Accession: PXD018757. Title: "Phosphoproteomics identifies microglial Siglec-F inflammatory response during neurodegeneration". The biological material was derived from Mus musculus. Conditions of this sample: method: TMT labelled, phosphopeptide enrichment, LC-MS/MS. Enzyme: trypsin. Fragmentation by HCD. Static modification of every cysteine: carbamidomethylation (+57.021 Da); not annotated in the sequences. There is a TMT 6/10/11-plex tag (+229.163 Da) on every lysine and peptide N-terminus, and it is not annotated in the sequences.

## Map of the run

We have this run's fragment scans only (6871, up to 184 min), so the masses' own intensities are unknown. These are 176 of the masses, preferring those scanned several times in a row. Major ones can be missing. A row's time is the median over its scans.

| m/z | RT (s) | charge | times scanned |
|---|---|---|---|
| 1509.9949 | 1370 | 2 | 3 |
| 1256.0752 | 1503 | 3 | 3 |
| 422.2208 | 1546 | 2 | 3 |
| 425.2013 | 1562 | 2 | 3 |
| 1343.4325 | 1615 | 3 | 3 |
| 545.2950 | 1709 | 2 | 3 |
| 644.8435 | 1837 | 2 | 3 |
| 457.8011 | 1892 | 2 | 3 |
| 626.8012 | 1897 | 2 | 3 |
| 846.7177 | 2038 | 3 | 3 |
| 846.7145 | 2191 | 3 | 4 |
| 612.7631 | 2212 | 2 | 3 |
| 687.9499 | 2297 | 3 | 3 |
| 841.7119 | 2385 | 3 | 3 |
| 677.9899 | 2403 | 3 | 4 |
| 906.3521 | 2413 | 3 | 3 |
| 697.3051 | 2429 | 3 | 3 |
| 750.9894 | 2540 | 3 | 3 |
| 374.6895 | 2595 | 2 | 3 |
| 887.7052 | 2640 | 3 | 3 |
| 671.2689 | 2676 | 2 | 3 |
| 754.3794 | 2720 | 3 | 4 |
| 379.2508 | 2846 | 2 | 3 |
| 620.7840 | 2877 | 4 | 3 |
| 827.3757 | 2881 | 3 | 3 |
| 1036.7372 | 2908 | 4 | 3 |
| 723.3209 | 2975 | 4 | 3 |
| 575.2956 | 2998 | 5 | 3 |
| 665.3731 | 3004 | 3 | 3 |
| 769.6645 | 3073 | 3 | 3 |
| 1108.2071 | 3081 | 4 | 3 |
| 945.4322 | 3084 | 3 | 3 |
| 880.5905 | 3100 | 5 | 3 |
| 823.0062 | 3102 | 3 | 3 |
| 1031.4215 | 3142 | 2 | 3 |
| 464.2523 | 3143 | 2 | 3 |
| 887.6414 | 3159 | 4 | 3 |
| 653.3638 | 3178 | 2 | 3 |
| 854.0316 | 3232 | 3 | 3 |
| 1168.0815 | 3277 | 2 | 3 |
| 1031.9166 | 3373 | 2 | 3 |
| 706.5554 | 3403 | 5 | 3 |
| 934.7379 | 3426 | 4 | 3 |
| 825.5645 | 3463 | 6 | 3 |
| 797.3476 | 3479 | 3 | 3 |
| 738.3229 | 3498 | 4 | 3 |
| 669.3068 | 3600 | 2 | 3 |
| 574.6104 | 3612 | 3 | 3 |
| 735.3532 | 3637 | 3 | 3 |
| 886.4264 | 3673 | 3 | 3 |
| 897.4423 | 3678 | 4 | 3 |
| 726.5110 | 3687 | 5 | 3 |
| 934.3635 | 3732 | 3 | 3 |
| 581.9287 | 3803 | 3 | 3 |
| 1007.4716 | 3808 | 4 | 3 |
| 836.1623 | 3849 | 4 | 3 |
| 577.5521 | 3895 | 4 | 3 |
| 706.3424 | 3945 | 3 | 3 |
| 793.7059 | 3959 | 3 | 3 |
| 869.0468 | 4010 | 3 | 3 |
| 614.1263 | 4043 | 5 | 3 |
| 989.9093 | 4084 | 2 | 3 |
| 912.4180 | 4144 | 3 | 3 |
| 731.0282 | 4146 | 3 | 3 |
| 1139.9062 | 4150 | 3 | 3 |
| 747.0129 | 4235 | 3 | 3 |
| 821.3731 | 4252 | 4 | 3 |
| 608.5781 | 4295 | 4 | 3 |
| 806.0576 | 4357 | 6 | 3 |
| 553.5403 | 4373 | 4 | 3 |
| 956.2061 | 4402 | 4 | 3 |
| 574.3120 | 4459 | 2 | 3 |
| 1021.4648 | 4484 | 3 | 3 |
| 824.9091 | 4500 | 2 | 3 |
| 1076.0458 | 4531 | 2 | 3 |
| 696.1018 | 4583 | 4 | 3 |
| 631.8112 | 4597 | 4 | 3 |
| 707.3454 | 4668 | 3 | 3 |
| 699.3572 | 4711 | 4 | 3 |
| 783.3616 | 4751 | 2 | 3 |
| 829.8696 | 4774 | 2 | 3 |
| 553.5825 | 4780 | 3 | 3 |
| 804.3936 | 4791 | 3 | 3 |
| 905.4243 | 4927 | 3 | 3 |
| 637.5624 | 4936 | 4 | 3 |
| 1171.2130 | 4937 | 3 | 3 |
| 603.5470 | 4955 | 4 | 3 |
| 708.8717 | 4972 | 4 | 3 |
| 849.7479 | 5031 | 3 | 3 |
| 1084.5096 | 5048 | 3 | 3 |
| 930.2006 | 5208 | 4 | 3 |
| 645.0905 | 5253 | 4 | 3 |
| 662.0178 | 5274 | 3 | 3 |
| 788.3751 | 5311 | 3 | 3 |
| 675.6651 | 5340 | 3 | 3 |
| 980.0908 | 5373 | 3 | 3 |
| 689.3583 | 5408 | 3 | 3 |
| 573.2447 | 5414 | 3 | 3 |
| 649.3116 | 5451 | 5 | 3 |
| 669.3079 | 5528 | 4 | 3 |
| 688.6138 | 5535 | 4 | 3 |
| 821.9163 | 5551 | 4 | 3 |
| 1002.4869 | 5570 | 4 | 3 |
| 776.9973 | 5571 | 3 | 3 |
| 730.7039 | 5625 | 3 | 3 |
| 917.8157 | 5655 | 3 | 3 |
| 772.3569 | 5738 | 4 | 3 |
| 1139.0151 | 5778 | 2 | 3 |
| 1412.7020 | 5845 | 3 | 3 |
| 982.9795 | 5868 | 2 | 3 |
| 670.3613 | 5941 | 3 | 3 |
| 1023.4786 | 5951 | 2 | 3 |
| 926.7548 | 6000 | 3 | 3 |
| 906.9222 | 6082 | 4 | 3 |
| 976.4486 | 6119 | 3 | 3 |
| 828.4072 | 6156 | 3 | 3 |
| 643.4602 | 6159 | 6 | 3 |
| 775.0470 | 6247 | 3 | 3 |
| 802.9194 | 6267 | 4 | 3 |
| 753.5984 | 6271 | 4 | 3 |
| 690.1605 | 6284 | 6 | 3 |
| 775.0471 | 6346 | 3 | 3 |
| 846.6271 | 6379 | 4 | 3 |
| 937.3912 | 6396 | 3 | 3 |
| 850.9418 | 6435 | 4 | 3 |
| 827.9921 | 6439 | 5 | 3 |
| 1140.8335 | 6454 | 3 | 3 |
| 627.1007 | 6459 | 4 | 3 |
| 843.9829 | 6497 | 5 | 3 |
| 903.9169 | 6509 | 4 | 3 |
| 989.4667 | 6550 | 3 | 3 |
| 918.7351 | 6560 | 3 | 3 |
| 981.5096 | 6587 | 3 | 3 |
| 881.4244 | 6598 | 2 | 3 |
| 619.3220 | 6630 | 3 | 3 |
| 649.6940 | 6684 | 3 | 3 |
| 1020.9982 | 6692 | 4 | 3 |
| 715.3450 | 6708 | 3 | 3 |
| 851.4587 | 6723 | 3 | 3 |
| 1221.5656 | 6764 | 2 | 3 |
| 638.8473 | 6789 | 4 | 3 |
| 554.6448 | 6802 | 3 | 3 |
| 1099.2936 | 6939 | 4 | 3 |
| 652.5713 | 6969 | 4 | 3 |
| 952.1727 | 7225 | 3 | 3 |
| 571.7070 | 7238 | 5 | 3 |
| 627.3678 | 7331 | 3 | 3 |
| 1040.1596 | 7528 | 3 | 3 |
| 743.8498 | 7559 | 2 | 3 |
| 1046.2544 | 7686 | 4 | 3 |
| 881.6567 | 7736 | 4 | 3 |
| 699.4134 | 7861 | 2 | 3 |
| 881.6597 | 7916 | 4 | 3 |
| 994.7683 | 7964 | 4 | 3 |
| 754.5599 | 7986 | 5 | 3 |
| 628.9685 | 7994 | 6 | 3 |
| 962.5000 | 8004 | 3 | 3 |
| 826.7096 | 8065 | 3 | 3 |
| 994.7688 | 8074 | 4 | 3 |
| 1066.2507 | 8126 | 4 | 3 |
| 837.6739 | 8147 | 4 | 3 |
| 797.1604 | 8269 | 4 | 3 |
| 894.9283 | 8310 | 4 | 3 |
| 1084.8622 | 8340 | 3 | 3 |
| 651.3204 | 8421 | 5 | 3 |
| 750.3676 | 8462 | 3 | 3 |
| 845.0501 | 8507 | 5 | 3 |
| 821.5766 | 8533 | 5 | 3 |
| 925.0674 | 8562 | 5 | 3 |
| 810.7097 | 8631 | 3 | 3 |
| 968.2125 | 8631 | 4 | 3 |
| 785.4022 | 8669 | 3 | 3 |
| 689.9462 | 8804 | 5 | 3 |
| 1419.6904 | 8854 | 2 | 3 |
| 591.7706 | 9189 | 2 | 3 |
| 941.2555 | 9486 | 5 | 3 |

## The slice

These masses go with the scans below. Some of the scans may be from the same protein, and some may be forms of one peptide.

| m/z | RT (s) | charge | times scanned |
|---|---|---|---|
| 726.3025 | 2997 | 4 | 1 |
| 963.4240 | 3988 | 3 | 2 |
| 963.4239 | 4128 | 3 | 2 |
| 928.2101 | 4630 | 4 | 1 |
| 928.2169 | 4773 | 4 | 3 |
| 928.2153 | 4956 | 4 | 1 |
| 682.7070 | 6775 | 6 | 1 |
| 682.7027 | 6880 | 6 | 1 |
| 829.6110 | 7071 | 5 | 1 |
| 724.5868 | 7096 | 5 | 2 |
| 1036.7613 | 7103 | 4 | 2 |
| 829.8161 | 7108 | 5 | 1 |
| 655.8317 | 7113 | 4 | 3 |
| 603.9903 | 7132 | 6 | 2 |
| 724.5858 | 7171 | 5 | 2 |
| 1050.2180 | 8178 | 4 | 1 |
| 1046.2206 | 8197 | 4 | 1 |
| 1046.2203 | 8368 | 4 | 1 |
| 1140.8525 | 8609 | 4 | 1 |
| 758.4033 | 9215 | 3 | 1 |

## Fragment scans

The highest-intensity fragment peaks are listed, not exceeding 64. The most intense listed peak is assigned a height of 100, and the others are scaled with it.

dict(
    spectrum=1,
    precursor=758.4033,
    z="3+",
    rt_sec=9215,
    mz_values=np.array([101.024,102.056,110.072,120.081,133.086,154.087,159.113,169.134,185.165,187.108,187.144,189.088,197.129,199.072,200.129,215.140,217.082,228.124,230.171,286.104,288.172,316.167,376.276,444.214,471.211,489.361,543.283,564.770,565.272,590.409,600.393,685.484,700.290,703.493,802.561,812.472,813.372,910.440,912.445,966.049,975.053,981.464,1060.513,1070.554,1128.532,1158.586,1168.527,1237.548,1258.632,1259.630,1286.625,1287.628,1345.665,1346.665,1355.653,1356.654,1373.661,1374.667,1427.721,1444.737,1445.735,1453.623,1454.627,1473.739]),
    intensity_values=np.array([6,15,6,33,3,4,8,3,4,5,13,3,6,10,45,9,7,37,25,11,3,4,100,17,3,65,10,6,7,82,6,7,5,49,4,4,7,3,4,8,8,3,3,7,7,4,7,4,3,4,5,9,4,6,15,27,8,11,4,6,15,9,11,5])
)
Matched peaks: nothing assigned
Candidates, best first: no confident match

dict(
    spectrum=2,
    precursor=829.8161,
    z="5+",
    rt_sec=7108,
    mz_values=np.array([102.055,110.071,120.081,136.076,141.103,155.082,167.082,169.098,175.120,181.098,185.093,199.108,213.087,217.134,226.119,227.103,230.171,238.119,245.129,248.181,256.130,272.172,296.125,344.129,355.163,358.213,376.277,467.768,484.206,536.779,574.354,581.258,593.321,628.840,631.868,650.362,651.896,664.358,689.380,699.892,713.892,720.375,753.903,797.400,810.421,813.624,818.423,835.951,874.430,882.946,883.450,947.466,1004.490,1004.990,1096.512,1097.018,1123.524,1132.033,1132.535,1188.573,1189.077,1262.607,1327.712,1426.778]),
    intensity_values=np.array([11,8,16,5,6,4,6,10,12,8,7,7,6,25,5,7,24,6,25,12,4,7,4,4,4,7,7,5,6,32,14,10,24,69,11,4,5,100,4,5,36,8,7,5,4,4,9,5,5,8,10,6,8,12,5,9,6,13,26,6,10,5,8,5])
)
Matched peaks: imm(E) at 102.055 | imm(F) at 120.081 | y1 at 175.120 | PF-CO internal at 217.134 | whole tag at 230.171 | PF internal at 245.129 | y7-H2O 2+ at 358.213 | b7 2+ at 536.779 | y9 2+ at 574.354 | b8 2+ at 593.321 | b9 2+ at 628.840 | y10 2+ at 631.868 | b10 2+ at 664.358 | y11 2+ at 689.380 | b11 2+ at 713.892 | y12 2+ at 753.903 | y13 2+ at 818.423 | b13 2+ at 835.951 | y14-NH3 2+ at 874.430 | y14 2+ at 882.946 | y14 2+ M+1 at 883.450 | y15 2+ at 947.466 | y16 2+ at 1004.490 | y16 2+ M+1 at 1004.990 | y18-H3PO4 2+ at 1096.512 | y18-H3PO4 2+ M+1 at 1097.018 | y19-H3PO4 2+ at 1132.033 | y19-H3PO4 2+ M+1 at 1132.535 | y20-H3PO4 2+ at 1188.573 | y20-H3PO4 2+ M+1 at 1189.077 | b10 at 1327.712 | b11 at 1426.778
Candidates, best first:
* IRAEEEDLAAVPFLAS(+79.97)DNEEEEDDKGSTGSLIR selected as M+1	0.95
Protein: E3 ubiquitin-protein ligase HERC2 (Herc2, Q4U2R1)

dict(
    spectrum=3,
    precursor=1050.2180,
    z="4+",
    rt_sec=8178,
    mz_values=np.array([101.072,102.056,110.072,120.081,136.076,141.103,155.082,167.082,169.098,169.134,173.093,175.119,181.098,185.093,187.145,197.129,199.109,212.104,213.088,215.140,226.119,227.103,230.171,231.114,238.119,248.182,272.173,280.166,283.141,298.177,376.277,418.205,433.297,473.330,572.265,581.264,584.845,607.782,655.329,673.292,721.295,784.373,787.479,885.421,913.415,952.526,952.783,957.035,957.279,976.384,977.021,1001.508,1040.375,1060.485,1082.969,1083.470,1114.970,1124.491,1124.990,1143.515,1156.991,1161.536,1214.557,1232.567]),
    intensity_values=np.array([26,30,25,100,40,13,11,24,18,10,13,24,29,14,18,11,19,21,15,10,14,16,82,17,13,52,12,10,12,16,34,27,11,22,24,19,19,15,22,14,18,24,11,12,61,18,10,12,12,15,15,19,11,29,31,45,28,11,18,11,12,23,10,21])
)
Matched peaks: imm(Q) at 101.072 | imm(E) at 102.056 | imm(F) at 120.081 | imm(Y) at 136.076 | y1 at 175.119 | whole tag at 230.171 | y3 at 418.205 | b3 at 655.329 | y6 at 721.295 | b4 at 784.373 | a5 at 885.421 | b5 at 913.415 | y9-CH4SO at 976.384 | y9 at 1040.375 | b6 at 1060.485 | y17-CH4SO 2+ at 1082.969 | y17-CH4SO 2+ M+1 at 1083.470 | y17 2+ at 1114.970 | b7-H2O at 1143.515 | b7 at 1161.536 | b8-H2O at 1214.557 | b8 at 1232.567
Candidates, best first:
* YFDEEFTAQTITIT(+79.97)PPEKYDDDGM(+15.99)DGMDNER	0.50
* YFDEEFTAQT(+79.97)ITITPPEKYDDDGM(+15.99)DGMDNER	0.15
* YFDEEFTAQTIT(+79.97)ITPPEKYDDDGM(+15.99)DGMDNER	0.15
* YFDEEFTAQTITITPPEKY(+79.97)DDDGM(+15.99)DGMDNER	0.05
The fragments leave the site open.
Protein: RAC-gamma serine/threonine-protein kinase (Akt3, Q9WUA6)

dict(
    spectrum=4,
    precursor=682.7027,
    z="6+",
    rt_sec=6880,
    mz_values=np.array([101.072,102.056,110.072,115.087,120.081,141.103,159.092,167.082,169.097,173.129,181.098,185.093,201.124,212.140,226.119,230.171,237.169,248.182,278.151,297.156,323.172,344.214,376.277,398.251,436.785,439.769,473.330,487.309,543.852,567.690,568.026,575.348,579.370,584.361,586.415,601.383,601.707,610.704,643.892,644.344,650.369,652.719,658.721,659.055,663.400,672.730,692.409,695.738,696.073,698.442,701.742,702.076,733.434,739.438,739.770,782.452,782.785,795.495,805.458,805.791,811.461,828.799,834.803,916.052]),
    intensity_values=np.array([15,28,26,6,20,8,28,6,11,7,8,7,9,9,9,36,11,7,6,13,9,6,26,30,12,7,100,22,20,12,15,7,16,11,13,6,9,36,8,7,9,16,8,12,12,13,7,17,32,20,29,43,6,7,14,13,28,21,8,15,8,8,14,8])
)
Matched peaks: imm(Q) at 101.072 | imm(E) at 102.056 | PA-CO internal at 141.103 | imm(W) at 159.092 | SP-H2O internal at 167.082 | PA internal at 169.097 | SL-CO internal at 173.129 | SP internal at 185.093 | SL internal at 201.124 | PQ internal at 226.119 | whole tag at 230.171 | y2 2+ at 237.169 | PAQ internal at 297.156 | PPQ internal at 323.172 | y1 at 376.277 | y5 2+ at 398.251 | b4 2+ at 436.785 | y6-H3PO4 2+ at 439.769 | y2 at 473.330 | b5 2+ at 487.309 | b6 2+ at 543.852 | b10 3+ at 567.690 | b10 3+ M+1 at 568.026 | b7 2+ at 579.370 | y3-NH3 at 584.361 | y3 at 601.383 | b11 3+ at 610.704 | b8 2+ at 643.892 | b9-H2O 2+ at 663.400 | b12 3+ at 672.730 | y4 at 698.442 | b13 3+ at 701.742 | b13 3+ M+1 at 702.076 | b14 3+ at 739.438 | b14 3+ M+1 at 739.770 | b15 3+ at 782.452 | b15 3+ M+1 at 782.785 | y5 at 795.495 | b16 3+ at 811.461
Candidates, best first:
* DKVATLAEGKEWSLESSPAQNWT(+79.97)PPQPK	0.65
* DKVATLAEGKEWSLESS(+79.97)PAQNWTPPQPK	0.20
* DKVATLAEGKEWSLES(+79.97)SPAQNWTPPQPK	0.05
* DKVATLAEGKEWS(+79.97)LESSPAQNWTPPQPK	0.05
The fragments leave the site open.
Protein: ADP-ribosylation factor GTPase-activating protein 1 (Arfgap1, Q9EPJ9)

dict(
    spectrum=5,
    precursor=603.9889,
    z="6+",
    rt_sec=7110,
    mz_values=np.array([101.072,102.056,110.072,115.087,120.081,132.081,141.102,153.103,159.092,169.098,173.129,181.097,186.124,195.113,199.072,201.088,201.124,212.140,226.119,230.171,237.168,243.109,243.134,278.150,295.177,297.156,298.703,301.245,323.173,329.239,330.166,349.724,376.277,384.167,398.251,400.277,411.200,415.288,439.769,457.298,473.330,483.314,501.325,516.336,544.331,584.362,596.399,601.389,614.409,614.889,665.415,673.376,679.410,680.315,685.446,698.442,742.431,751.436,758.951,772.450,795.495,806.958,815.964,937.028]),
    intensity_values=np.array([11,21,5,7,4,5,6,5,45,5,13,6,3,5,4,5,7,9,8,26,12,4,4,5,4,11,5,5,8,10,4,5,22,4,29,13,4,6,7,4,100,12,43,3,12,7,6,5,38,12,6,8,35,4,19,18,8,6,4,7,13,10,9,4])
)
Matched peaks: imm(Q) at 101.072 | imm(E) at 102.056 | PA-CO internal at 141.102 | imm(W) at 159.092 | PA internal at 169.098 | SL-CO internal at 173.129 | PP internal at 195.113 | AE internal at 201.088 | SL internal at 201.124 | PQ internal at 226.119 | whole tag at 230.171 | y2 2+ at 237.168 | QN internal at 243.109 | LE internal at 243.134 | PAQ internal at 297.156 | a1 at 301.245 | PPQ internal at 323.173 | b1 at 329.239 | SLE internal at 330.166 | y4 2+ at 349.724 | y1 at 376.277 | y5 2+ at 398.251 | b2 at 400.277 | PAQN internal at 411.200 | GK internal at 415.288 | y6-H3PO4 2+ at 439.769 | y2 at 473.330 | b3-H2O at 483.314 | b3 at 501.325 | EGK internal at 544.331 | y3-NH3 at 584.362 | b4-H2O at 596.399 | y3 at 601.389 | b4 at 614.409 | b8 2+ at 614.889 | EGKE internal at 673.376 | b9 2+ at 679.410 | b5 at 685.446 | y4 at 698.442 | b10 2+ at 772.450 | y5 at 795.495 | b11-H2O 2+ at 806.958 | b11 2+ at 815.964 | b13 2+ at 937.028
Candidates, best first:
* VATLAEGKEWSLESSPAQNWT(+79.97)PPQPK	0.80
* VATLAEGKEWSLESS(+79.97)PAQNWTPPQPK	0.15
The fragments leave the site open.
Protein: ADP-ribosylation factor GTPase-activating protein 1 (Arfgap1, Q9EPJ9)

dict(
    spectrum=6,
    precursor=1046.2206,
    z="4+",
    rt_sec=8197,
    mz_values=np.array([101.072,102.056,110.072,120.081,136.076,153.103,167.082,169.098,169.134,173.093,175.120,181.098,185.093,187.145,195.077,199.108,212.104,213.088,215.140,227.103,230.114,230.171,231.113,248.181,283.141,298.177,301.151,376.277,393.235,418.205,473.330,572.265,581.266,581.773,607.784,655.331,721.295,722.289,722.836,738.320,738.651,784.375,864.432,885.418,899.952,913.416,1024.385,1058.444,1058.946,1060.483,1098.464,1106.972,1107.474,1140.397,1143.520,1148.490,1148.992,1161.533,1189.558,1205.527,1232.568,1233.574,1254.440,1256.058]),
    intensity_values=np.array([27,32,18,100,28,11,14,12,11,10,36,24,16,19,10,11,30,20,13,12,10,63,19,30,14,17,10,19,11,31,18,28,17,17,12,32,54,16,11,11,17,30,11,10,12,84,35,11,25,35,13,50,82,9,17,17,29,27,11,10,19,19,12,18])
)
Matched peaks: imm(Q) at 101.072 | imm(E) at 102.056 | imm(F) at 120.081 | imm(Y) at 136.076 | TA internal at 173.093 | y1 at 175.120 | TI-CO internal at 187.145 | PE-CO internal at 199.108 | QT-H2O internal at 212.104 | TI internal at 215.140 | PE internal at 227.103 | QT internal at 230.114 | whole tag at 230.171 | TAQ-H2O internal at 283.141 | TAQ internal at 301.151 | b1 at 393.235 | y3 at 418.205 | b3 at 655.331 | y6 at 721.295 | y17 3+ at 738.320 | y17 3+ M+1 at 738.651 | b4 at 784.375 | a5 at 885.418 | b5 at 913.416 | y9 at 1024.385 | y16 2+ at 1058.444 | y16 2+ M+1 at 1058.946 | b6 at 1060.483 | y17-NH3 2+ at 1098.464 | y17 2+ at 1106.972 | y17 2+ M+1 at 1107.474 | b7-H2O at 1143.520 | y18-H3PO4 2+ at 1148.490 | y18-H3PO4 2+ M+1 at 1148.992 | b7 at 1161.533 | b8 at 1232.568 | b8 M+1 at 1233.574 | y11 at 1254.440
Candidates, best first:
* YFDEEFTAQTITIT(+79.97)PPEKYDDDGMDGMDNER	0.85
* YFDEEFTAQT(+79.97)ITITPPEKYDDDGMDGMDNER	0.05
* YFDEEFTAQTIT(+79.97)ITPPEKYDDDGMDGMDNER	0.05
The fragments leave the site open.
Protein: RAC-gamma serine/threonine-protein kinase (Akt3, Q9WUA6)

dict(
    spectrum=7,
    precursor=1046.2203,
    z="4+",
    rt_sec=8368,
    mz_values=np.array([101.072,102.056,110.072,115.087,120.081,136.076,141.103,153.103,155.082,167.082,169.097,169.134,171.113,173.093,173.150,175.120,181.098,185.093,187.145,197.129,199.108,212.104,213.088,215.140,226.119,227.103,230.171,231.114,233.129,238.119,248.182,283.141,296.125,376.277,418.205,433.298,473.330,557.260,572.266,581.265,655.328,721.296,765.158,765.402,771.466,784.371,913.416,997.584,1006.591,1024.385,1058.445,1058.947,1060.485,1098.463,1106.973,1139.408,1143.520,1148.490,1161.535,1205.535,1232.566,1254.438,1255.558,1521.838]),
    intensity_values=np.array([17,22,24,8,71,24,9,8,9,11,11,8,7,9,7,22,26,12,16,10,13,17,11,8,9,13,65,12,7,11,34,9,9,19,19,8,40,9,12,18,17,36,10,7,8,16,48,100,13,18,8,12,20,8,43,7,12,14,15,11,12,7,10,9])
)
The same precursor as scan 6, but 3 min later. The peaks in common include that scan's b8, y1, y3, y6, y9, y11, y16 2+ and y17 2+.
Matched peaks: imm(Q) at 101.072 | imm(E) at 102.056 | imm(F) at 120.081 | imm(Y) at 136.076 | y1 at 175.120 | whole tag at 230.171 | y3 at 418.205 | b3 at 655.328 | y6 at 721.296 | EKYD internal at 765.402 | b4 at 784.371 | b5 at 913.416 | y9 at 1024.385 | y16 2+ at 1058.445 | y16 2+ M+1 at 1058.947 | b6 at 1060.485 | y17-NH3 2+ at 1098.463 | y17 2+ at 1106.973 | y10 at 1139.408 | b7-H2O at 1143.520 | y18-H3PO4 2+ at 1148.490 | b7 at 1161.535 | b8 at 1232.566 | y11 at 1254.438 | y20-H3PO4 2+ at 1255.558
Candidates, best first:
* YFDEEFTAQTITIT(+79.97)PPEKYDDDGMDGMDNER	0.95
Protein: RAC-gamma serine/threonine-protein kinase (Akt3, Q9WUA6)

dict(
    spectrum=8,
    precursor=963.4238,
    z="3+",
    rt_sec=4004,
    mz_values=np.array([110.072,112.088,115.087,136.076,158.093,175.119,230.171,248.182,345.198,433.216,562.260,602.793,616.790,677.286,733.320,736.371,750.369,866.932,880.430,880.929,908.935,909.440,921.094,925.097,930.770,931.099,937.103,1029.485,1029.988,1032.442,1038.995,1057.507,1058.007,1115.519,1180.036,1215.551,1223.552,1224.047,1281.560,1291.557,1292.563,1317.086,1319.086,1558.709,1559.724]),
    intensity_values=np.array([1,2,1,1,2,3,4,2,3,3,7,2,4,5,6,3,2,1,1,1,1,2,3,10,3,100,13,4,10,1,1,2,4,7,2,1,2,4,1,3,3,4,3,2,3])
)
Matched peaks: imm(R-NH3) at 112.088 | imm(Y) at 136.076 | y1-NH3 at 158.093 | y1 at 175.119 | whole tag at 230.171 | b1 at 345.198 | y5 at 433.216 | y6 at 562.260 | b10 2+ at 616.790 | y7 at 677.286 | b5 at 733.320 | b13 2+ at 750.369 | b15 2+ at 880.430 | b15 2+ M+1 at 880.929 | b16 2+ at 908.935 | b16 2+ M+1 at 909.440 | p-H3PO4 3+ at 930.770 | y21-H3PO4 2+ at 1029.485 | b19-H3PO4 2+ at 1057.507 | y23-H3PO4 2+ at 1115.519 | y24-H3PO4 2+ at 1180.036 | b10-NH3 at 1215.551 | y25-H3PO4 2+ at 1223.552 | y25-H3PO4 2+ M+1 at 1224.047 | y13-H3PO4 at 1291.557 | y13-H3PO4 M+1 at 1292.563 | y16-H3PO4 at 1558.709
Candidates, best first:
* DSEGDSQGARPGLPYGLS(+79.97)DDESGGGR	0.90
Protein: Zinc finger protein 513 (Znf513, Q6PD29)

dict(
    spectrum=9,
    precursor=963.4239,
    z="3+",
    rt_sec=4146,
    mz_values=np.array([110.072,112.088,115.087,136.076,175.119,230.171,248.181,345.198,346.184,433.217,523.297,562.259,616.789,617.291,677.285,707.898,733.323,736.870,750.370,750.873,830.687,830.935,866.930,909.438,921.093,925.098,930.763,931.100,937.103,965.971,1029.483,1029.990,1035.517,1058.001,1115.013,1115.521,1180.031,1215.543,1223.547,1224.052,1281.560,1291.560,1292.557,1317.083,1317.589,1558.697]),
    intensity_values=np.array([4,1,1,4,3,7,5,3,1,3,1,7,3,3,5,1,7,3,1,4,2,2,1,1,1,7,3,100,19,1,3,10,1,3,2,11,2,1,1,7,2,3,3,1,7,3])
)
The same precursor as scan 8, but 2 min later. The peaks in common include scan 8's b1, b5, b10 2+, b13 2+, y1, y5, y6 and y7.
Matched peaks: imm(R-NH3) at 112.088 | imm(Y) at 136.076 | y1 at 175.119 | whole tag at 230.171 | b1 at 345.198 | y4 at 346.184 | y5 at 433.217 | y6 at 562.259 | b10 2+ at 616.789 | b10 2+ M+1 at 617.291 | y7 at 677.285 | b5 at 733.323 | b13 2+ at 750.370 | p-H3PO4 3+ at 930.763 | y21-H3PO4 2+ at 1029.483 | b20-H3PO4 2+ at 1115.013 | y23-H3PO4 2+ at 1115.521 | y24-H3PO4 2+ at 1180.031 | b10-NH3 at 1215.543 | y25-H3PO4 2+ at 1223.547 | y13-H3PO4 at 1291.560 | y13-H3PO4 M+1 at 1292.557
Candidates, best first:
* DSEGDSQGARPGLPYGLS(+79.97)DDESGGGR	0.90
Protein: Zinc finger protein 513 (Znf513, Q6PD29)

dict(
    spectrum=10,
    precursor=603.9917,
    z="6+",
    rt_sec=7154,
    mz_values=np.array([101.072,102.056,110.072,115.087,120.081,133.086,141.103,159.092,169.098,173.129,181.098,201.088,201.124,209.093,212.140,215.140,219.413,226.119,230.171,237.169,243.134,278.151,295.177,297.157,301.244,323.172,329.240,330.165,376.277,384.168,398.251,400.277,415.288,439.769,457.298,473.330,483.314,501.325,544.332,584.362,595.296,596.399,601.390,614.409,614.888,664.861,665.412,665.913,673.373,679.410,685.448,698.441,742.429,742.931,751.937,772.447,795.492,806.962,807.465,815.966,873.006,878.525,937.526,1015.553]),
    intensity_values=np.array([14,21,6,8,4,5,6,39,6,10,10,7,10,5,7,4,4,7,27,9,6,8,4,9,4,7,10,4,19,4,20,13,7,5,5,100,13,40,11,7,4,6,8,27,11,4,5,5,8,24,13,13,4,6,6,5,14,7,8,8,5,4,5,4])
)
Matched peaks: imm(Q) at 101.072 | imm(E) at 102.056 | PA-CO internal at 141.103 | imm(W) at 159.092 | PA internal at 169.098 | SL-CO internal at 173.129 | AE internal at 201.088 | SL internal at 201.124 | TL internal at 215.140 | PQ internal at 226.119 | whole tag at 230.171 | y2 2+ at 237.169 | LE internal at 243.134 | PAQ internal at 297.157 | a1 at 301.244 | PPQ internal at 323.172 | b1 at 329.240 | SLE internal at 330.165 | y1 at 376.277 | y5 2+ at 398.251 | b2 at 400.277 | GK internal at 415.288 | y6-H3PO4 2+ at 439.769 | y2 at 473.330 | b3-H2O at 483.314 | b3 at 501.325 | EGK internal at 544.332 | y3-NH3 at 584.362 | b4-H2O at 596.399 | y3 at 601.390 | b4 at 614.409 | b8 2+ at 614.888 | EGKE internal at 673.373 | b9 2+ at 679.410 | b5 at 685.448 | y4 at 698.441 | b10 2+ at 772.447 | y5 at 795.492 | b11-H2O 2+ at 806.962 | b11-H2O 2+ M+1 at 807.465 | b11 2+ at 815.966 | y6-H3PO4 at 878.525 | b15-NH3 2+ at 1015.553
Candidates, best first:
* VATLAEGKEWSLESSPAQNWT(+79.97)PPQPK	0.80
* VATLAEGKEWSLESS(+79.97)PAQNWTPPQPK	0.10
The fragments leave the site open.
Protein: ADP-ribosylation factor GTPase-activating protein 1 (Arfgap1, Q9EPJ9)

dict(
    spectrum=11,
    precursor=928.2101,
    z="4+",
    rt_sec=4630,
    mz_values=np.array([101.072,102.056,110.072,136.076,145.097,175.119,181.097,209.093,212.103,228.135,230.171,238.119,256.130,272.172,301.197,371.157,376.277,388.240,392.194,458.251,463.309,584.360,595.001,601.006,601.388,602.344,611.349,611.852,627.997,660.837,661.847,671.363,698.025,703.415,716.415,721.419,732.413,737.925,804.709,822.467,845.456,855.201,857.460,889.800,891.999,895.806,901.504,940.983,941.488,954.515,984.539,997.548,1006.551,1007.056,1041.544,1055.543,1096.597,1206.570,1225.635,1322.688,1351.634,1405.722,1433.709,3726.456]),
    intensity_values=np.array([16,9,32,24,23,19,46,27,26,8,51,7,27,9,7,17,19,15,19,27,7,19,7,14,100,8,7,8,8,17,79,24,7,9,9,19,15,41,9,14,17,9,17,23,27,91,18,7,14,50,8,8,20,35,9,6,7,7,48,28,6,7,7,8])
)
Matched peaks: imm(E) at 102.056 | imm(H) at 110.072 | y1 at 175.119 | whole tag at 230.171 | GTP-H2O internal at 238.119 | GTP internal at 256.130 | b2 at 388.240 | y3 at 458.251 | b4 at 584.360 | y13 2+ at 661.847 | y6 at 671.363 | b9 2+ at 703.415 | b5 at 721.419 | b10-H3PO4 2+ at 737.925 | b6 at 822.467 | y8 at 857.460 | b7-H2O at 901.504 | b14-H2O 2+ at 940.983 | b14-NH3 2+ at 941.488 | y9 at 954.515 | b16-H3PO4 2+ at 1006.551 | b16-H3PO4 2+ M+1 at 1007.056 | y10 at 1041.544 | b16 2+ at 1055.543 | y12 at 1225.635 | y13 at 1322.688 | y14-H3PO4 at 1405.722
Candidates, best first:
* GTPVHTPKES(+79.97)PAGTPNPT(+79.97)PPSSPSVGGVPWR	0.90
* GTPVHTPKES(+79.97)PAGT(+79.97)PNPTPPSSPSVGGVPWR	0.05
The fragments leave the site open.
Protein: Serine/threonine-protein kinase BRSK2 (Brsk2, Q69Z98)

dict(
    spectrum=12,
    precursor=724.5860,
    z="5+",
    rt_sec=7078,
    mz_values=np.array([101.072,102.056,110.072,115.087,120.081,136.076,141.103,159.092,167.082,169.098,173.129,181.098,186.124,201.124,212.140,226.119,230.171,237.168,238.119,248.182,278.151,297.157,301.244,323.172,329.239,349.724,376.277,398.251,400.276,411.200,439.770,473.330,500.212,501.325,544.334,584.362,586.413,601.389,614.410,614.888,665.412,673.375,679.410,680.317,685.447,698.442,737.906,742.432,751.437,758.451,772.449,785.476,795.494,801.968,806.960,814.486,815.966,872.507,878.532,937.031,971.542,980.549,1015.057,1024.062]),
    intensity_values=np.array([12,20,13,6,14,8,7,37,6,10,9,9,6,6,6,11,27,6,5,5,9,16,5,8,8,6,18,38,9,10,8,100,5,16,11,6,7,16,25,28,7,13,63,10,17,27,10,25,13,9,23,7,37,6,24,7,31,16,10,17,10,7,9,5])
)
Matched peaks: imm(Q) at 101.072 | imm(E) at 102.056 | PA-CO internal at 141.103 | imm(W) at 159.092 | PA internal at 169.098 | SL-CO internal at 173.129 | SL internal at 201.124 | PQ internal at 226.119 | whole tag at 230.171 | y2 2+ at 237.168 | PAQ internal at 297.157 | a1 at 301.244 | PPQ internal at 323.172 | b1 at 329.239 | y4 2+ at 349.724 | y1 at 376.277 | y5 2+ at 398.251 | b2 at 400.276 | PAQN internal at 411.200 | y6-H3PO4 2+ at 439.770 | y2 at 473.330 | b3 at 501.325 | EGK internal at 544.334 | y3-NH3 at 584.362 | a4 at 586.413 | y3 at 601.389 | b4 at 614.410 | b8 2+ at 614.888 | EGKE internal at 673.375 | b9 2+ at 679.410 | b5 at 685.447 | y4 at 698.442 | y11-H3PO4 2+ at 737.906 | b10 2+ at 772.449 | y5 at 795.494 | b11-H2O 2+ at 806.960 | b6 at 814.486 | b11 2+ at 815.966 | b12 2+ at 872.507 | y6-H3PO4 at 878.532 | b13 2+ at 937.031 | b14-H2O 2+ at 971.542 | b14 2+ at 980.549 | b15-H2O 2+ at 1015.057 | b15 2+ at 1024.062
Candidates, best first:
* VATLAEGKEWSLESSPAQNWT(+79.97)PPQPK	0.95
Protein: ADP-ribosylation factor GTPase-activating protein 1 (Arfgap1, Q9EPJ9)

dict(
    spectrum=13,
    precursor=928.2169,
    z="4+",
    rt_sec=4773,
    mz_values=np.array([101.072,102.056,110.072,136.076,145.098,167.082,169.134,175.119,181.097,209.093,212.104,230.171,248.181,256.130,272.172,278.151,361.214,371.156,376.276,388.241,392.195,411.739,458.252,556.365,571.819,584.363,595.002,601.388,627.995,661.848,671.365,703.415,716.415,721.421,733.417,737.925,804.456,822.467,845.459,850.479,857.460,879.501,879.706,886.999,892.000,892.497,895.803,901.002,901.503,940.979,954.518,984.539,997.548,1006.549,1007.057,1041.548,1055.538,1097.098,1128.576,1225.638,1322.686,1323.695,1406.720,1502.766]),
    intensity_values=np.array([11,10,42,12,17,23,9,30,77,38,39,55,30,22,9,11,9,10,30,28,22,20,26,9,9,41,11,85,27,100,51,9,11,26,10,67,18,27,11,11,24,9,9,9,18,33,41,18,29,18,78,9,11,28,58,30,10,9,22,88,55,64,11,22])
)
The same precursor as scan 11, but 2 min later. The peaks in common include that scan's y3, y6, y8, y9, y10, y12, y13 and y13 2+.
Matched peaks: imm(E) at 102.056 | imm(H) at 110.072 | y1 at 175.119 | PN internal at 212.104 | whole tag at 230.171 | GTP internal at 256.130 | b5 2+ at 361.214 | b2 at 388.241 | b6 2+ at 411.739 | y3 at 458.252 | a4 at 556.365 | b4 at 584.363 | y13 2+ at 661.848 | y6 at 671.365 | b9 2+ at 703.415 | b5 at 721.421 | b10-H3PO4 2+ at 737.925 | b6-H2O at 804.456 | b6 at 822.467 | b13-H3PO4 2+ at 850.479 | y8 at 857.460 | b14-H3PO4 2+ at 901.002 | b7-H2O at 901.503 | y9 at 954.518 | b16-H3PO4 2+ at 1006.549 | b16-H3PO4 2+ M+1 at 1007.057 | y10 at 1041.548 | b16 2+ at 1055.538 | y11 at 1128.576 | y12 at 1225.638 | y13 at 1322.686 | y13 M+1 at 1323.695 | y15-H3PO4 at 1502.766
Candidates, best first:
* GTPVHTPKES(+79.97)PAGTPNPT(+79.97)PPSSPSVGGVPWR	0.95
Protein: Serine/threonine-protein kinase BRSK2 (Brsk2, Q69Z98)

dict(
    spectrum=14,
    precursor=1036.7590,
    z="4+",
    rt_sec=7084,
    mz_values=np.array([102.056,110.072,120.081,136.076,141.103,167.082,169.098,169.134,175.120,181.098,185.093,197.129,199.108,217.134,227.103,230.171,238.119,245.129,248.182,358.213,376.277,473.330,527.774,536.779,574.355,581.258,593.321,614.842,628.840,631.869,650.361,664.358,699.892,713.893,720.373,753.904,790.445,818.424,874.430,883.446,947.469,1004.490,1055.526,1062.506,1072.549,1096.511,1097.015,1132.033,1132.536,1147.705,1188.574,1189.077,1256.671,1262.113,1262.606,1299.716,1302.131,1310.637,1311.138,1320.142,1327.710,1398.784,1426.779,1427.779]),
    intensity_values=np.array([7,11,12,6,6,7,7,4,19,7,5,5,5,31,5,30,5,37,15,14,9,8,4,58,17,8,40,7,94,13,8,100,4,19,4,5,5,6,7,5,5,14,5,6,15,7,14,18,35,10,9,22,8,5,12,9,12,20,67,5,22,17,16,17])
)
Matched peaks: imm(E) at 102.056 | imm(F) at 120.081 | VP-CO internal at 169.134 | y1 at 175.120 | VP internal at 197.129 | PF-CO internal at 217.134 | whole tag at 230.171 | PF internal at 245.129 | y7-H2O 2+ at 358.213 | b7-H2O 2+ at 527.774 | b7 2+ at 536.779 | y9 2+ at 574.355 | b8 2+ at 593.321 | b9 2+ at 628.840 | y10 2+ at 631.869 | b10 2+ at 664.358 | b11 2+ at 713.893 | y12 2+ at 753.904 | y8 at 790.445 | y13 2+ at 818.424 | y14-NH3 2+ at 874.430 | y15 2+ at 947.469 | y16 2+ at 1004.490 | b7-NH3 at 1055.526 | b7 at 1072.549 | y18-H3PO4 2+ at 1096.511 | y18-H3PO4 2+ M+1 at 1097.015 | y19-H3PO4 2+ at 1132.033 | y19-H3PO4 2+ M+1 at 1132.536 | y9 at 1147.705 | y20-H3PO4 2+ at 1188.574 | y20-H3PO4 2+ M+1 at 1189.077 | b9 at 1256.671 | y21-H3PO4 2+ at 1262.113 | y21-H3PO4 2+ M+1 at 1262.606 | a10 at 1299.716 | y22-H3PO4 2+ at 1310.637 | b10 at 1327.710 | a11 at 1398.784 | b11 at 1426.779 | b11 M+1 at 1427.779
Candidates, best first:
* IRAEEEDLAAVPFLAS(+79.97)DNEEEEDDKGSTGSLIR	0.99
Protein: E3 ubiquitin-protein ligase HERC2 (Herc2, Q4U2R1)

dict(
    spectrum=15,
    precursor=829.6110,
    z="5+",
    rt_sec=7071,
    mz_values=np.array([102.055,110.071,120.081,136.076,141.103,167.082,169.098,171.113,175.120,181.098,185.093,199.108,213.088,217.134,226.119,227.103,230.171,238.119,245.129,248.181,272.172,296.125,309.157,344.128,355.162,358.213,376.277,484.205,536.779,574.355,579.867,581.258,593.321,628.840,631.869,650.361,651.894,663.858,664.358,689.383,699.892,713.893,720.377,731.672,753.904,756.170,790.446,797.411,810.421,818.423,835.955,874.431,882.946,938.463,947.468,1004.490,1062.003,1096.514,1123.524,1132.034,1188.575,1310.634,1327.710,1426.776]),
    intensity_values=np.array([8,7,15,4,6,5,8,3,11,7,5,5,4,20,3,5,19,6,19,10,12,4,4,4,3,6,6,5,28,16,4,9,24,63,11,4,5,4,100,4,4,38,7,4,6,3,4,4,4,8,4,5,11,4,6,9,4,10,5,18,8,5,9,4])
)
Same neutral mass as scan 14, at another charge and at about the same time. Recurring here: scan 14's y1, y8, y9 2+, y10 2+, y12 2+, y13 2+, y15 2+ and y16 2+.
Matched peaks: imm(E) at 102.055 | imm(F) at 120.081 | AV internal at 171.113 | y1 at 175.120 | PF-CO internal at 217.134 | whole tag at 230.171 | PF internal at 245.129 | y7-H2O 2+ at 358.213 | b7 2+ at 536.779 | y9 2+ at 574.355 | b8 2+ at 593.321 | b9 2+ at 628.840 | y10 2+ at 631.869 | b10 2+ at 664.358 | y11 2+ at 689.383 | b11 2+ at 713.893 | y12 2+ at 753.904 | y8 at 790.446 | y13 2+ at 818.423 | b13 2+ at 835.955 | y14-NH3 2+ at 874.431 | y14 2+ at 882.946 | y15-H2O 2+ at 938.463 | y15 2+ at 947.468 | y16 2+ at 1004.490 | y17 2+ at 1062.003 | y18-H3PO4 2+ at 1096.514 | y19-H3PO4 2+ at 1132.034 | y20-H3PO4 2+ at 1188.575 | y22-H3PO4 2+ at 1310.634 | b10 at 1327.710 | b11 at 1426.776
Candidates, best first:
* IRAEEEDLAAVPFLAS(+79.97)DNEEEEDDKGSTGSLIR	0.99
Protein: E3 ubiquitin-protein ligase HERC2 (Herc2, Q4U2R1)

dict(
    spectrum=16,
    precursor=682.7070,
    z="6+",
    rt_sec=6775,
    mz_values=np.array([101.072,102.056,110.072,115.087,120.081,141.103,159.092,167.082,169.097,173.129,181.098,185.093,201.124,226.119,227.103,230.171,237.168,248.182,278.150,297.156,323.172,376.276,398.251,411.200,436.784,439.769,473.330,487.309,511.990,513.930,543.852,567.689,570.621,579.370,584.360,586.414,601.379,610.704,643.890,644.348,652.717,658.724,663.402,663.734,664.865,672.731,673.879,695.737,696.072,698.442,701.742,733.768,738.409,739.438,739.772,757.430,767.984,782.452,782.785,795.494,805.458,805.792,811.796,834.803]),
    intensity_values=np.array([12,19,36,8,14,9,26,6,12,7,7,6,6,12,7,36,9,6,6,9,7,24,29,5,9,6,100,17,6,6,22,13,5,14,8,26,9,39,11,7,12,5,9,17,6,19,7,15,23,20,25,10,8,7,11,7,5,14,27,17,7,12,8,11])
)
Relative to scan 12, this peptide measures about 472.30 Da heavier. The peaks in common include scan 12's y1, y2, y2 2+, y4, y5 and y5 2+.
Matched peaks: imm(Q) at 101.072 | imm(E) at 102.056 | PA-CO internal at 141.103 | imm(W) at 159.092 | SP-H2O internal at 167.082 | PA internal at 169.097 | SL-CO internal at 173.129 | SP internal at 185.093 | SL internal at 201.124 | PQ internal at 226.119 | whole tag at 230.171 | y2 2+ at 237.168 | PAQ internal at 297.156 | PPQ internal at 323.172 | y1 at 376.276 | y5 2+ at 398.251 | PAQN internal at 411.200 | b4 2+ at 436.784 | y6-H3PO4 2+ at 439.769 | y2 at 473.330 | b5 2+ at 487.309 | b6 2+ at 543.852 | b10 3+ at 567.689 | b7 2+ at 579.370 | y3-NH3 at 584.360 | b11 3+ at 610.704 | b8 2+ at 643.890 | b9-H2O 2+ at 663.402 | b12 3+ at 672.731 | y4 at 698.442 | b13 3+ at 701.742 | b14 3+ at 739.438 | b14 3+ M+1 at 739.772 | b15 3+ at 782.452 | b15 3+ M+1 at 782.785 | y5 at 795.494
Candidates, best first:
* DKVATLAEGKEWSLESSPAQNWT(+79.97)PPQPK	0.65
* DKVATLAEGKEWSLESS(+79.97)PAQNWTPPQPK	0.20
* DKVATLAEGKEWSLES(+79.97)SPAQNWTPPQPK	0.05
* DKVATLAEGKEWS(+79.97)LESSPAQNWTPPQPK	0.05
The fragments leave the site open.
Protein: ADP-ribosylation factor GTPase-activating protein 1 (Arfgap1, Q9EPJ9)

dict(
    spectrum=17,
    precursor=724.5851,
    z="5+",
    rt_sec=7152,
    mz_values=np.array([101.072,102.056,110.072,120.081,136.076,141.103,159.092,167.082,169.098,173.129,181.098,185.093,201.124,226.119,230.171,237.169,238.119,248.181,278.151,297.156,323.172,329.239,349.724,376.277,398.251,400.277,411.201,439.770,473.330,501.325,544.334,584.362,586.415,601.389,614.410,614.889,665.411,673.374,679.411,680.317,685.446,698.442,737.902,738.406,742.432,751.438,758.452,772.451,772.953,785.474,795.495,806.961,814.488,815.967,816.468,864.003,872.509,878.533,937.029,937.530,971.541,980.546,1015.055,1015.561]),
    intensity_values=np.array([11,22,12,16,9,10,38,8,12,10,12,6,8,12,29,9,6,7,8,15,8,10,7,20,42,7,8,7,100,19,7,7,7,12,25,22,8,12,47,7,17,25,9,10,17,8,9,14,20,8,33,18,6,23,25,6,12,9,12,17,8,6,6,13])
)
Same precursor as scan 12. Recurring here: scan 12's y1, y2, y2 2+, y3, y4, y4 2+, y5 and y5 2+.
Matched peaks: imm(Q) at 101.072 | imm(E) at 102.056 | PA-CO internal at 141.103 | imm(W) at 159.092 | SP-H2O internal at 167.082 | PA internal at 169.098 | SL-CO internal at 173.129 | SP internal at 185.093 | SL internal at 201.124 | PQ internal at 226.119 | whole tag at 230.171 | y2 2+ at 237.169 | PAQ internal at 297.156 | PPQ internal at 323.172 | b1 at 329.239 | y4 2+ at 349.724 | y1 at 376.277 | y5 2+ at 398.251 | b2 at 400.277 | PAQN internal at 411.201 | y6-H3PO4 2+ at 439.770 | y2 at 473.330 | b3 at 501.325 | EGK internal at 544.334 | y3-NH3 at 584.362 | a4 at 586.415 | y3 at 601.389 | b4 at 614.410 | b8 2+ at 614.889 | EGKE internal at 673.374 | b9 2+ at 679.411 | b5 at 685.446 | y4 at 698.442 | y11-H3PO4 2+ at 737.902 | y11-H3PO4 2+ M+1 at 738.406 | b10 2+ at 772.451 | b10 2+ M+1 at 772.953 | y5 at 795.495 | b11-H2O 2+ at 806.961 | b6 at 814.488 | b11 2+ at 815.967 | b11 2+ M+1 at 816.468 | b12-NH3 2+ at 864.003 | b12 2+ at 872.509 | y6-H3PO4 at 878.533 | b13 2+ at 937.029 | b13 2+ M+1 at 937.530 | b14-H2O 2+ at 971.541 | b14 2+ at 980.546 | b15-H2O 2+ at 1015.055 | b15-H2O 2+ M+1 at 1015.561
Candidates, best first:
* VATLAEGKEWSLESSPAQNWT(+79.97)PPQPK	0.80
* VATLAEGKEWSLESS(+79.97)PAQNWTPPQPK	0.15
The fragments leave the site open.
Protein: ADP-ribosylation factor GTPase-activating protein 1 (Arfgap1, Q9EPJ9)

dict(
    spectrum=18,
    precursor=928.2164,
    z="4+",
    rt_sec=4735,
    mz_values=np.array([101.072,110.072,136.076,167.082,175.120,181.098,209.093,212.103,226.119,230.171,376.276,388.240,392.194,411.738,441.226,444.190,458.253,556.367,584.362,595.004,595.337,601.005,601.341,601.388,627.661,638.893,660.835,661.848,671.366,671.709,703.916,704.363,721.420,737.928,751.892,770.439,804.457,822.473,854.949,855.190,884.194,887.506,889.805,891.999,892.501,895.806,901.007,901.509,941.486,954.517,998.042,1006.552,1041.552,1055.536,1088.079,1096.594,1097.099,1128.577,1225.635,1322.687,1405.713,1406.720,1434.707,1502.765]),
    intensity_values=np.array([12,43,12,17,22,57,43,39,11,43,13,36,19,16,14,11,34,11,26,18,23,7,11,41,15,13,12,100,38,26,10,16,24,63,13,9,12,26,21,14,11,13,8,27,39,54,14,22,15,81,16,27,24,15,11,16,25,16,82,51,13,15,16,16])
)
Same precursor as scan 13. Recurring here: scan 13's y3, y6, y9, y10, y11, y12, y13 and y13 2+.
Matched peaks: imm(H) at 110.072 | y1 at 175.120 | PN internal at 212.103 | PAG internal at 226.119 | whole tag at 230.171 | b2 at 388.240 | b6 2+ at 411.738 | y3-NH3 at 441.226 | y3 at 458.253 | a4 at 556.367 | b4 at 584.362 | b8 2+ at 638.893 | y13 2+ at 661.848 | y6 at 671.366 | b5 at 721.420 | b10-H3PO4 2+ at 737.928 | y15-H3PO4 2+ at 751.892 | y7 at 770.439 | b6-H2O at 804.457 | b6 at 822.473 | b14-H3PO4 2+ at 901.007 | b7-H2O at 901.509 | b14-NH3 2+ at 941.486 | y9 at 954.517 | b16-H3PO4 2+ at 1006.552 | y10 at 1041.552 | b16 2+ at 1055.536 | y11 at 1128.577 | y12 at 1225.635 | y13 at 1322.687 | y14-H3PO4 at 1405.713 | y14-H3PO4 M+1 at 1406.720 | y15-H3PO4 at 1502.765
Candidates, best first:
* GTPVHTPKES(+79.97)PAGTPNPT(+79.97)PPSSPSVGGVPWR	0.95
Protein: Serine/threonine-protein kinase BRSK2 (Brsk2, Q69Z98)

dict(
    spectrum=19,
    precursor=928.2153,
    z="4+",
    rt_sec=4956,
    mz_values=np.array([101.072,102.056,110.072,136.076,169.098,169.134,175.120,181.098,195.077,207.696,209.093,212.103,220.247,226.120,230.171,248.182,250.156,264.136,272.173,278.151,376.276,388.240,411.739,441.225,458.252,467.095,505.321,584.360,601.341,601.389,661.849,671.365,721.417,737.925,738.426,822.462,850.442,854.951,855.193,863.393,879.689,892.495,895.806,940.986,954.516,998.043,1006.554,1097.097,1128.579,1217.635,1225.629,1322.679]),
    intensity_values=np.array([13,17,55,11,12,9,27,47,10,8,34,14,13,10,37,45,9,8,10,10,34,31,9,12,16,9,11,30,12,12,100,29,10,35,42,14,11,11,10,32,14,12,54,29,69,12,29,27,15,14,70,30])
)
The same precursor as scan 18, but 4 min later. A modification may sit on another residue here, which would move the fragments between the two sites. The peaks in common include scan 18's y1, y3, y6, y9, y11, y12, y13 and y13 2+.
Matched peaks: imm(E) at 102.056 | imm(H) at 110.072 | PA internal at 169.098 | y1 at 175.120 | PN internal at 212.103 | PAG internal at 226.120 | whole tag at 230.171 | b2 at 388.240 | b6 2+ at 411.739 | y3-NH3 at 441.225 | y3 at 458.252 | b4 at 584.360 | y13 2+ at 661.849 | y6 at 671.365 | b5 at 721.417 | b10-H3PO4 2+ at 737.925 | b10-H3PO4 2+ M+1 at 738.426 | b6 at 822.462 | b14-H3PO4 2+ at 940.986 | y9 at 954.516 | y11 at 1128.579 | y12 at 1225.629 | y13 at 1322.679
Candidates, best first:
* GTPVHTPKES(+79.97)PAGT(+79.97)PNPTPPSSPSVGGVPWR	0.50
* GTPVHTPKES(+79.97)PAGTPNPT(+79.97)PPSSPSVGGVPWR	0.30
The fragments leave the site open.
Protein: Serine/threonine-protein kinase BRSK2 (Brsk2, Q69Z98)

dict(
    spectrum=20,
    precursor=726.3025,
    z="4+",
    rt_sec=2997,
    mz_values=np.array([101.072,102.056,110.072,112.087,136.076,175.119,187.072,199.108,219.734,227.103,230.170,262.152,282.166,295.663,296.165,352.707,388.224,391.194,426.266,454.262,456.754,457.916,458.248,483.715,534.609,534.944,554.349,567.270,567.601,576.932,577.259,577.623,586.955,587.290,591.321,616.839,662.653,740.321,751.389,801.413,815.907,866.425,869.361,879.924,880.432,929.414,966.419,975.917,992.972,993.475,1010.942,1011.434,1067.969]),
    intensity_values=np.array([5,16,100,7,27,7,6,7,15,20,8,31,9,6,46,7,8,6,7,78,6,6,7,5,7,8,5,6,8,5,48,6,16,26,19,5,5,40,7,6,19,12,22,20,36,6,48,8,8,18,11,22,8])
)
Matched peaks: imm(E) at 102.056 | imm(H) at 110.072 | imm(R-NH3) at 112.087 | imm(Y) at 136.076 | y1 at 175.119 | GE internal at 187.072 | EP-CO internal at 199.108 | EP internal at 227.103 | whole tag at 230.170 | y2 at 262.152 | b3 2+ at 296.165 | b4 2+ at 352.707 | b5 2+ at 388.224 | y3 at 391.194 | a2 at 426.266 | b2 at 454.262 | b6 2+ at 456.754 | y8 2+ at 483.715 | y5 at 577.259 | b3 at 591.321 | y6 at 740.321 | y7 at 869.361 | y8 at 966.419
Candidates, best first:
* SHHLAHY(+79.97)RAS(+79.97)EEEPEYGEESR	0.90
Protein: Secretogranin-1 (Chgb, P16014)

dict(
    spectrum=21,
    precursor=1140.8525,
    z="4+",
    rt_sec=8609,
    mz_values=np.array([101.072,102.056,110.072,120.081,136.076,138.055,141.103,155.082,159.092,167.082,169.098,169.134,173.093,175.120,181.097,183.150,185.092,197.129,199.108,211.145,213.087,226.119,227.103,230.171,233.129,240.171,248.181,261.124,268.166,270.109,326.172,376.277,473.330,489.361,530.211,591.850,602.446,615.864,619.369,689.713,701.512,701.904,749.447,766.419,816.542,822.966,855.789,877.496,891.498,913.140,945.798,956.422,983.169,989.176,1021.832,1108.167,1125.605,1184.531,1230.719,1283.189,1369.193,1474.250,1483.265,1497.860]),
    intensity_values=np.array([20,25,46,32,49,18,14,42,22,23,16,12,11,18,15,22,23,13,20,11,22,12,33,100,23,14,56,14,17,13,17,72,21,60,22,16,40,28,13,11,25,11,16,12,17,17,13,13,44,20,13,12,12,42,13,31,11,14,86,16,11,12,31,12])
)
Matched peaks: imm(E) at 102.056 | imm(H) at 110.072 | imm(F) at 120.081 | PG internal at 155.082 | PS-H2O internal at 167.082 | LP-CO internal at 183.150 | PS internal at 185.092 | PE-CO internal at 199.108 | LP internal at 211.145 | DP internal at 213.087 | PE internal at 227.103 | whole tag at 230.171 | PGL internal at 268.166 | DPG internal at 270.109 | LDP internal at 326.172 | y1 at 376.277 | y2 at 489.361 | PSTED internal at 530.211 | y3 at 602.446 | y9 2+ at 615.864 | b3 at 619.369 | y4 at 701.512 | b8-H3PO4 2+ at 701.904 | y12 2+ at 749.447 | b9-H3PO4 2+ at 766.419 | y5 at 816.542 | b10-H3PO4 2+ at 822.966 | b11-H3PO4 2+ at 891.498 | b20 3+ at 945.798 | b22 3+ at 1021.832 | b15-H3PO4 2+ at 1125.605 | y9 at 1230.719 | b18-H3PO4 2+ at 1283.189 | b22-H3PO4 2+ at 1483.265
Candidates, best first:
* FLELS(+79.97)KEDELHPELESLDGDLDPGLPSTEDVILK	0.90
Protein: ARF GTPase-activating protein GIT1 (Git1, Q68FF6)

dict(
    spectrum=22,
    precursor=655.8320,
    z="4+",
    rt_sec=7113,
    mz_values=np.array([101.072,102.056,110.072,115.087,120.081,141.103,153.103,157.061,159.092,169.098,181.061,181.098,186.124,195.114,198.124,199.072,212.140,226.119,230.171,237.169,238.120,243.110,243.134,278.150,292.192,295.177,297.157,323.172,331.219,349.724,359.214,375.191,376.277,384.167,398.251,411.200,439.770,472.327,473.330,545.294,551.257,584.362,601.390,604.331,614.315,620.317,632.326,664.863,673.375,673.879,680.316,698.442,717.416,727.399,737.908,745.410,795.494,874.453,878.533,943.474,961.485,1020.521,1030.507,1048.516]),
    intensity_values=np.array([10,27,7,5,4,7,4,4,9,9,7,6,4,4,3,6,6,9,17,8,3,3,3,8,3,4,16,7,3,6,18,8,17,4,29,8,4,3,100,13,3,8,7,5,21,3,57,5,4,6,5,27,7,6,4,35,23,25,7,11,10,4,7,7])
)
Compared with scan 12, this peptide measures about 998.59 Da lighter. Recurring here: that scan's y1, y2, y2 2+, y3, y4, y4 2+, y5 and y5 2+.
Matched peaks: imm(Q) at 101.072 | imm(E) at 102.056 | PA-CO internal at 141.103 | imm(W) at 159.092 | PA internal at 169.098 | PP internal at 195.114 | PQ-CO internal at 198.124 | PQ internal at 226.119 | whole tag at 230.171 | y2 2+ at 237.169 | QN internal at 243.110 | LE internal at 243.134 | PAQ internal at 297.157 | PPQ internal at 323.172 | a1 at 331.219 | y4 2+ at 349.724 | b1 at 359.214 | y1 at 376.277 | y5 2+ at 398.251 | PAQN internal at 411.200 | y6-H3PO4 2+ at 439.770 | y2 at 473.330 | b2 at 545.294 | y3-NH3 at 584.362 | y3 at 601.390 | a3 at 604.331 | b3-H2O at 614.315 | b3 at 632.326 | y4 at 698.442 | a4 at 717.416 | b4-H2O at 727.399 | y11-H3PO4 2+ at 737.908 | b4 at 745.410 | y5 at 795.494 | b5 at 874.453 | y6-H3PO4 at 878.533 | b6-H2O at 943.474 | b6 at 961.485 | a7 at 1020.521 | b7-H2O at 1030.507 | b7 at 1048.516
Candidates, best first:
* EWSLESSPAQNWT(+79.97)PPQPK	0.99
Protein: ADP-ribosylation factor GTPase-activating protein 1 (Arfgap1, Q9EPJ9)

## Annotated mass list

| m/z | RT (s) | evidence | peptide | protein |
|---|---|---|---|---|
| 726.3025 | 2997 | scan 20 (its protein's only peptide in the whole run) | SHHLAHY(+79.97)RAS(+79.97)EEEPEYGEESR | Chgb (rests on one peptide) |
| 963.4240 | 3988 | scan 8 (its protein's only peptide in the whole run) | DSEGDSQGARPGLPYGLS(+79.97)DDESGGGR | Znf513 (rests on one peptide) |
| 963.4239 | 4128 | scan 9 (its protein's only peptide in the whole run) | DSEGDSQGARPGLPYGLS(+79.97)DDESGGGR | Znf513 (rests on one peptide) |
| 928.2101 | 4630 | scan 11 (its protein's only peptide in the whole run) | GTPVHTPKES(+79.97)PAGTPNPT(+79.97)PPSSPSVGGVPWR (site uncertain) | Brsk2 (rests on one peptide) |
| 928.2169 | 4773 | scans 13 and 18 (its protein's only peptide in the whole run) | GTPVHTPKES(+79.97)PAGTPNPT(+79.97)PPSSPSVGGVPWR | Brsk2 (rests on one peptide) |
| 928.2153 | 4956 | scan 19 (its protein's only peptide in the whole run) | GTPVHTPKES(+79.97)PAGT(+79.97)PNPTPPSSPSVGGVPWR (site uncertain) | Brsk2 (rests on one peptide) |
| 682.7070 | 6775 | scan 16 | DKVATLAEGKEWSLESSPAQNWT(+79.97)PPQPK (site uncertain) | Arfgap1 |
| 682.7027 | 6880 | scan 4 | DKVATLAEGKEWSLESSPAQNWT(+79.97)PPQPK (site uncertain) | Arfgap1 |
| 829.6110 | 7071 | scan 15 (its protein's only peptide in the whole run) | IRAEEEDLAAVPFLAS(+79.97)DNEEEEDDKGSTGSLIR | Herc2 (rests on one peptide) |
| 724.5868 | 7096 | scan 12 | VATLAEGKEWSLESSPAQNWT(+79.97)PPQPK | Arfgap1 |
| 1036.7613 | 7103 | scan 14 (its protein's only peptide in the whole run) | IRAEEEDLAAVPFLAS(+79.97)DNEEEEDDKGSTGSLIR | Herc2 (rests on one peptide) |
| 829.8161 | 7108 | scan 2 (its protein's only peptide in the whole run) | IRAEEEDLAAVPFLAS(+79.97)DNEEEEDDKGSTGSLIR selected as M+1 | Herc2 (rests on one peptide) |
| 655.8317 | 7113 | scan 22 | EWSLESSPAQNWT(+79.97)PPQPK | Arfgap1 |
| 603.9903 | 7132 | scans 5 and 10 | VATLAEGKEWSLESSPAQNWT(+79.97)PPQPK (site uncertain) | Arfgap1 |
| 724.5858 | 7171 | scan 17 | VATLAEGKEWSLESSPAQNWT(+79.97)PPQPK (site uncertain) | Arfgap1 |
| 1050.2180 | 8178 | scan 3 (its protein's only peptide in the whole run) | YFDEEFTAQTITIT(+79.97)PPEKYDDDGM(+15.99)DGMDNER (site uncertain) | Akt3 (rests on one peptide) |
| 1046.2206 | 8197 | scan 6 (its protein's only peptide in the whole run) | YFDEEFTAQTITIT(+79.97)PPEKYDDDGMDGMDNER (site uncertain) | Akt3 (rests on one peptide) |
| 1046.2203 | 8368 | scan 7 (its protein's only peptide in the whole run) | YFDEEFTAQTITIT(+79.97)PPEKYDDDGMDGMDNER | Akt3 (rests on one peptide) |
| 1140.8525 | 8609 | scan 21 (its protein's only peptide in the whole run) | FLELS(+79.97)KEDELHPELESLDGDLDPGLPSTEDVILK | Git1 (rests on one peptide) |
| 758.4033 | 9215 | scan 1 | unassigned | - |

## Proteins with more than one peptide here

- Scans 4, 5, 10, 12, 16, 17 and 22: 3 peptides of ADP-ribosylation factor GTPase-activating protein 1 (Arfgap1, Q9EPJ9). These scans cover residues 113-140 of its 414 residues.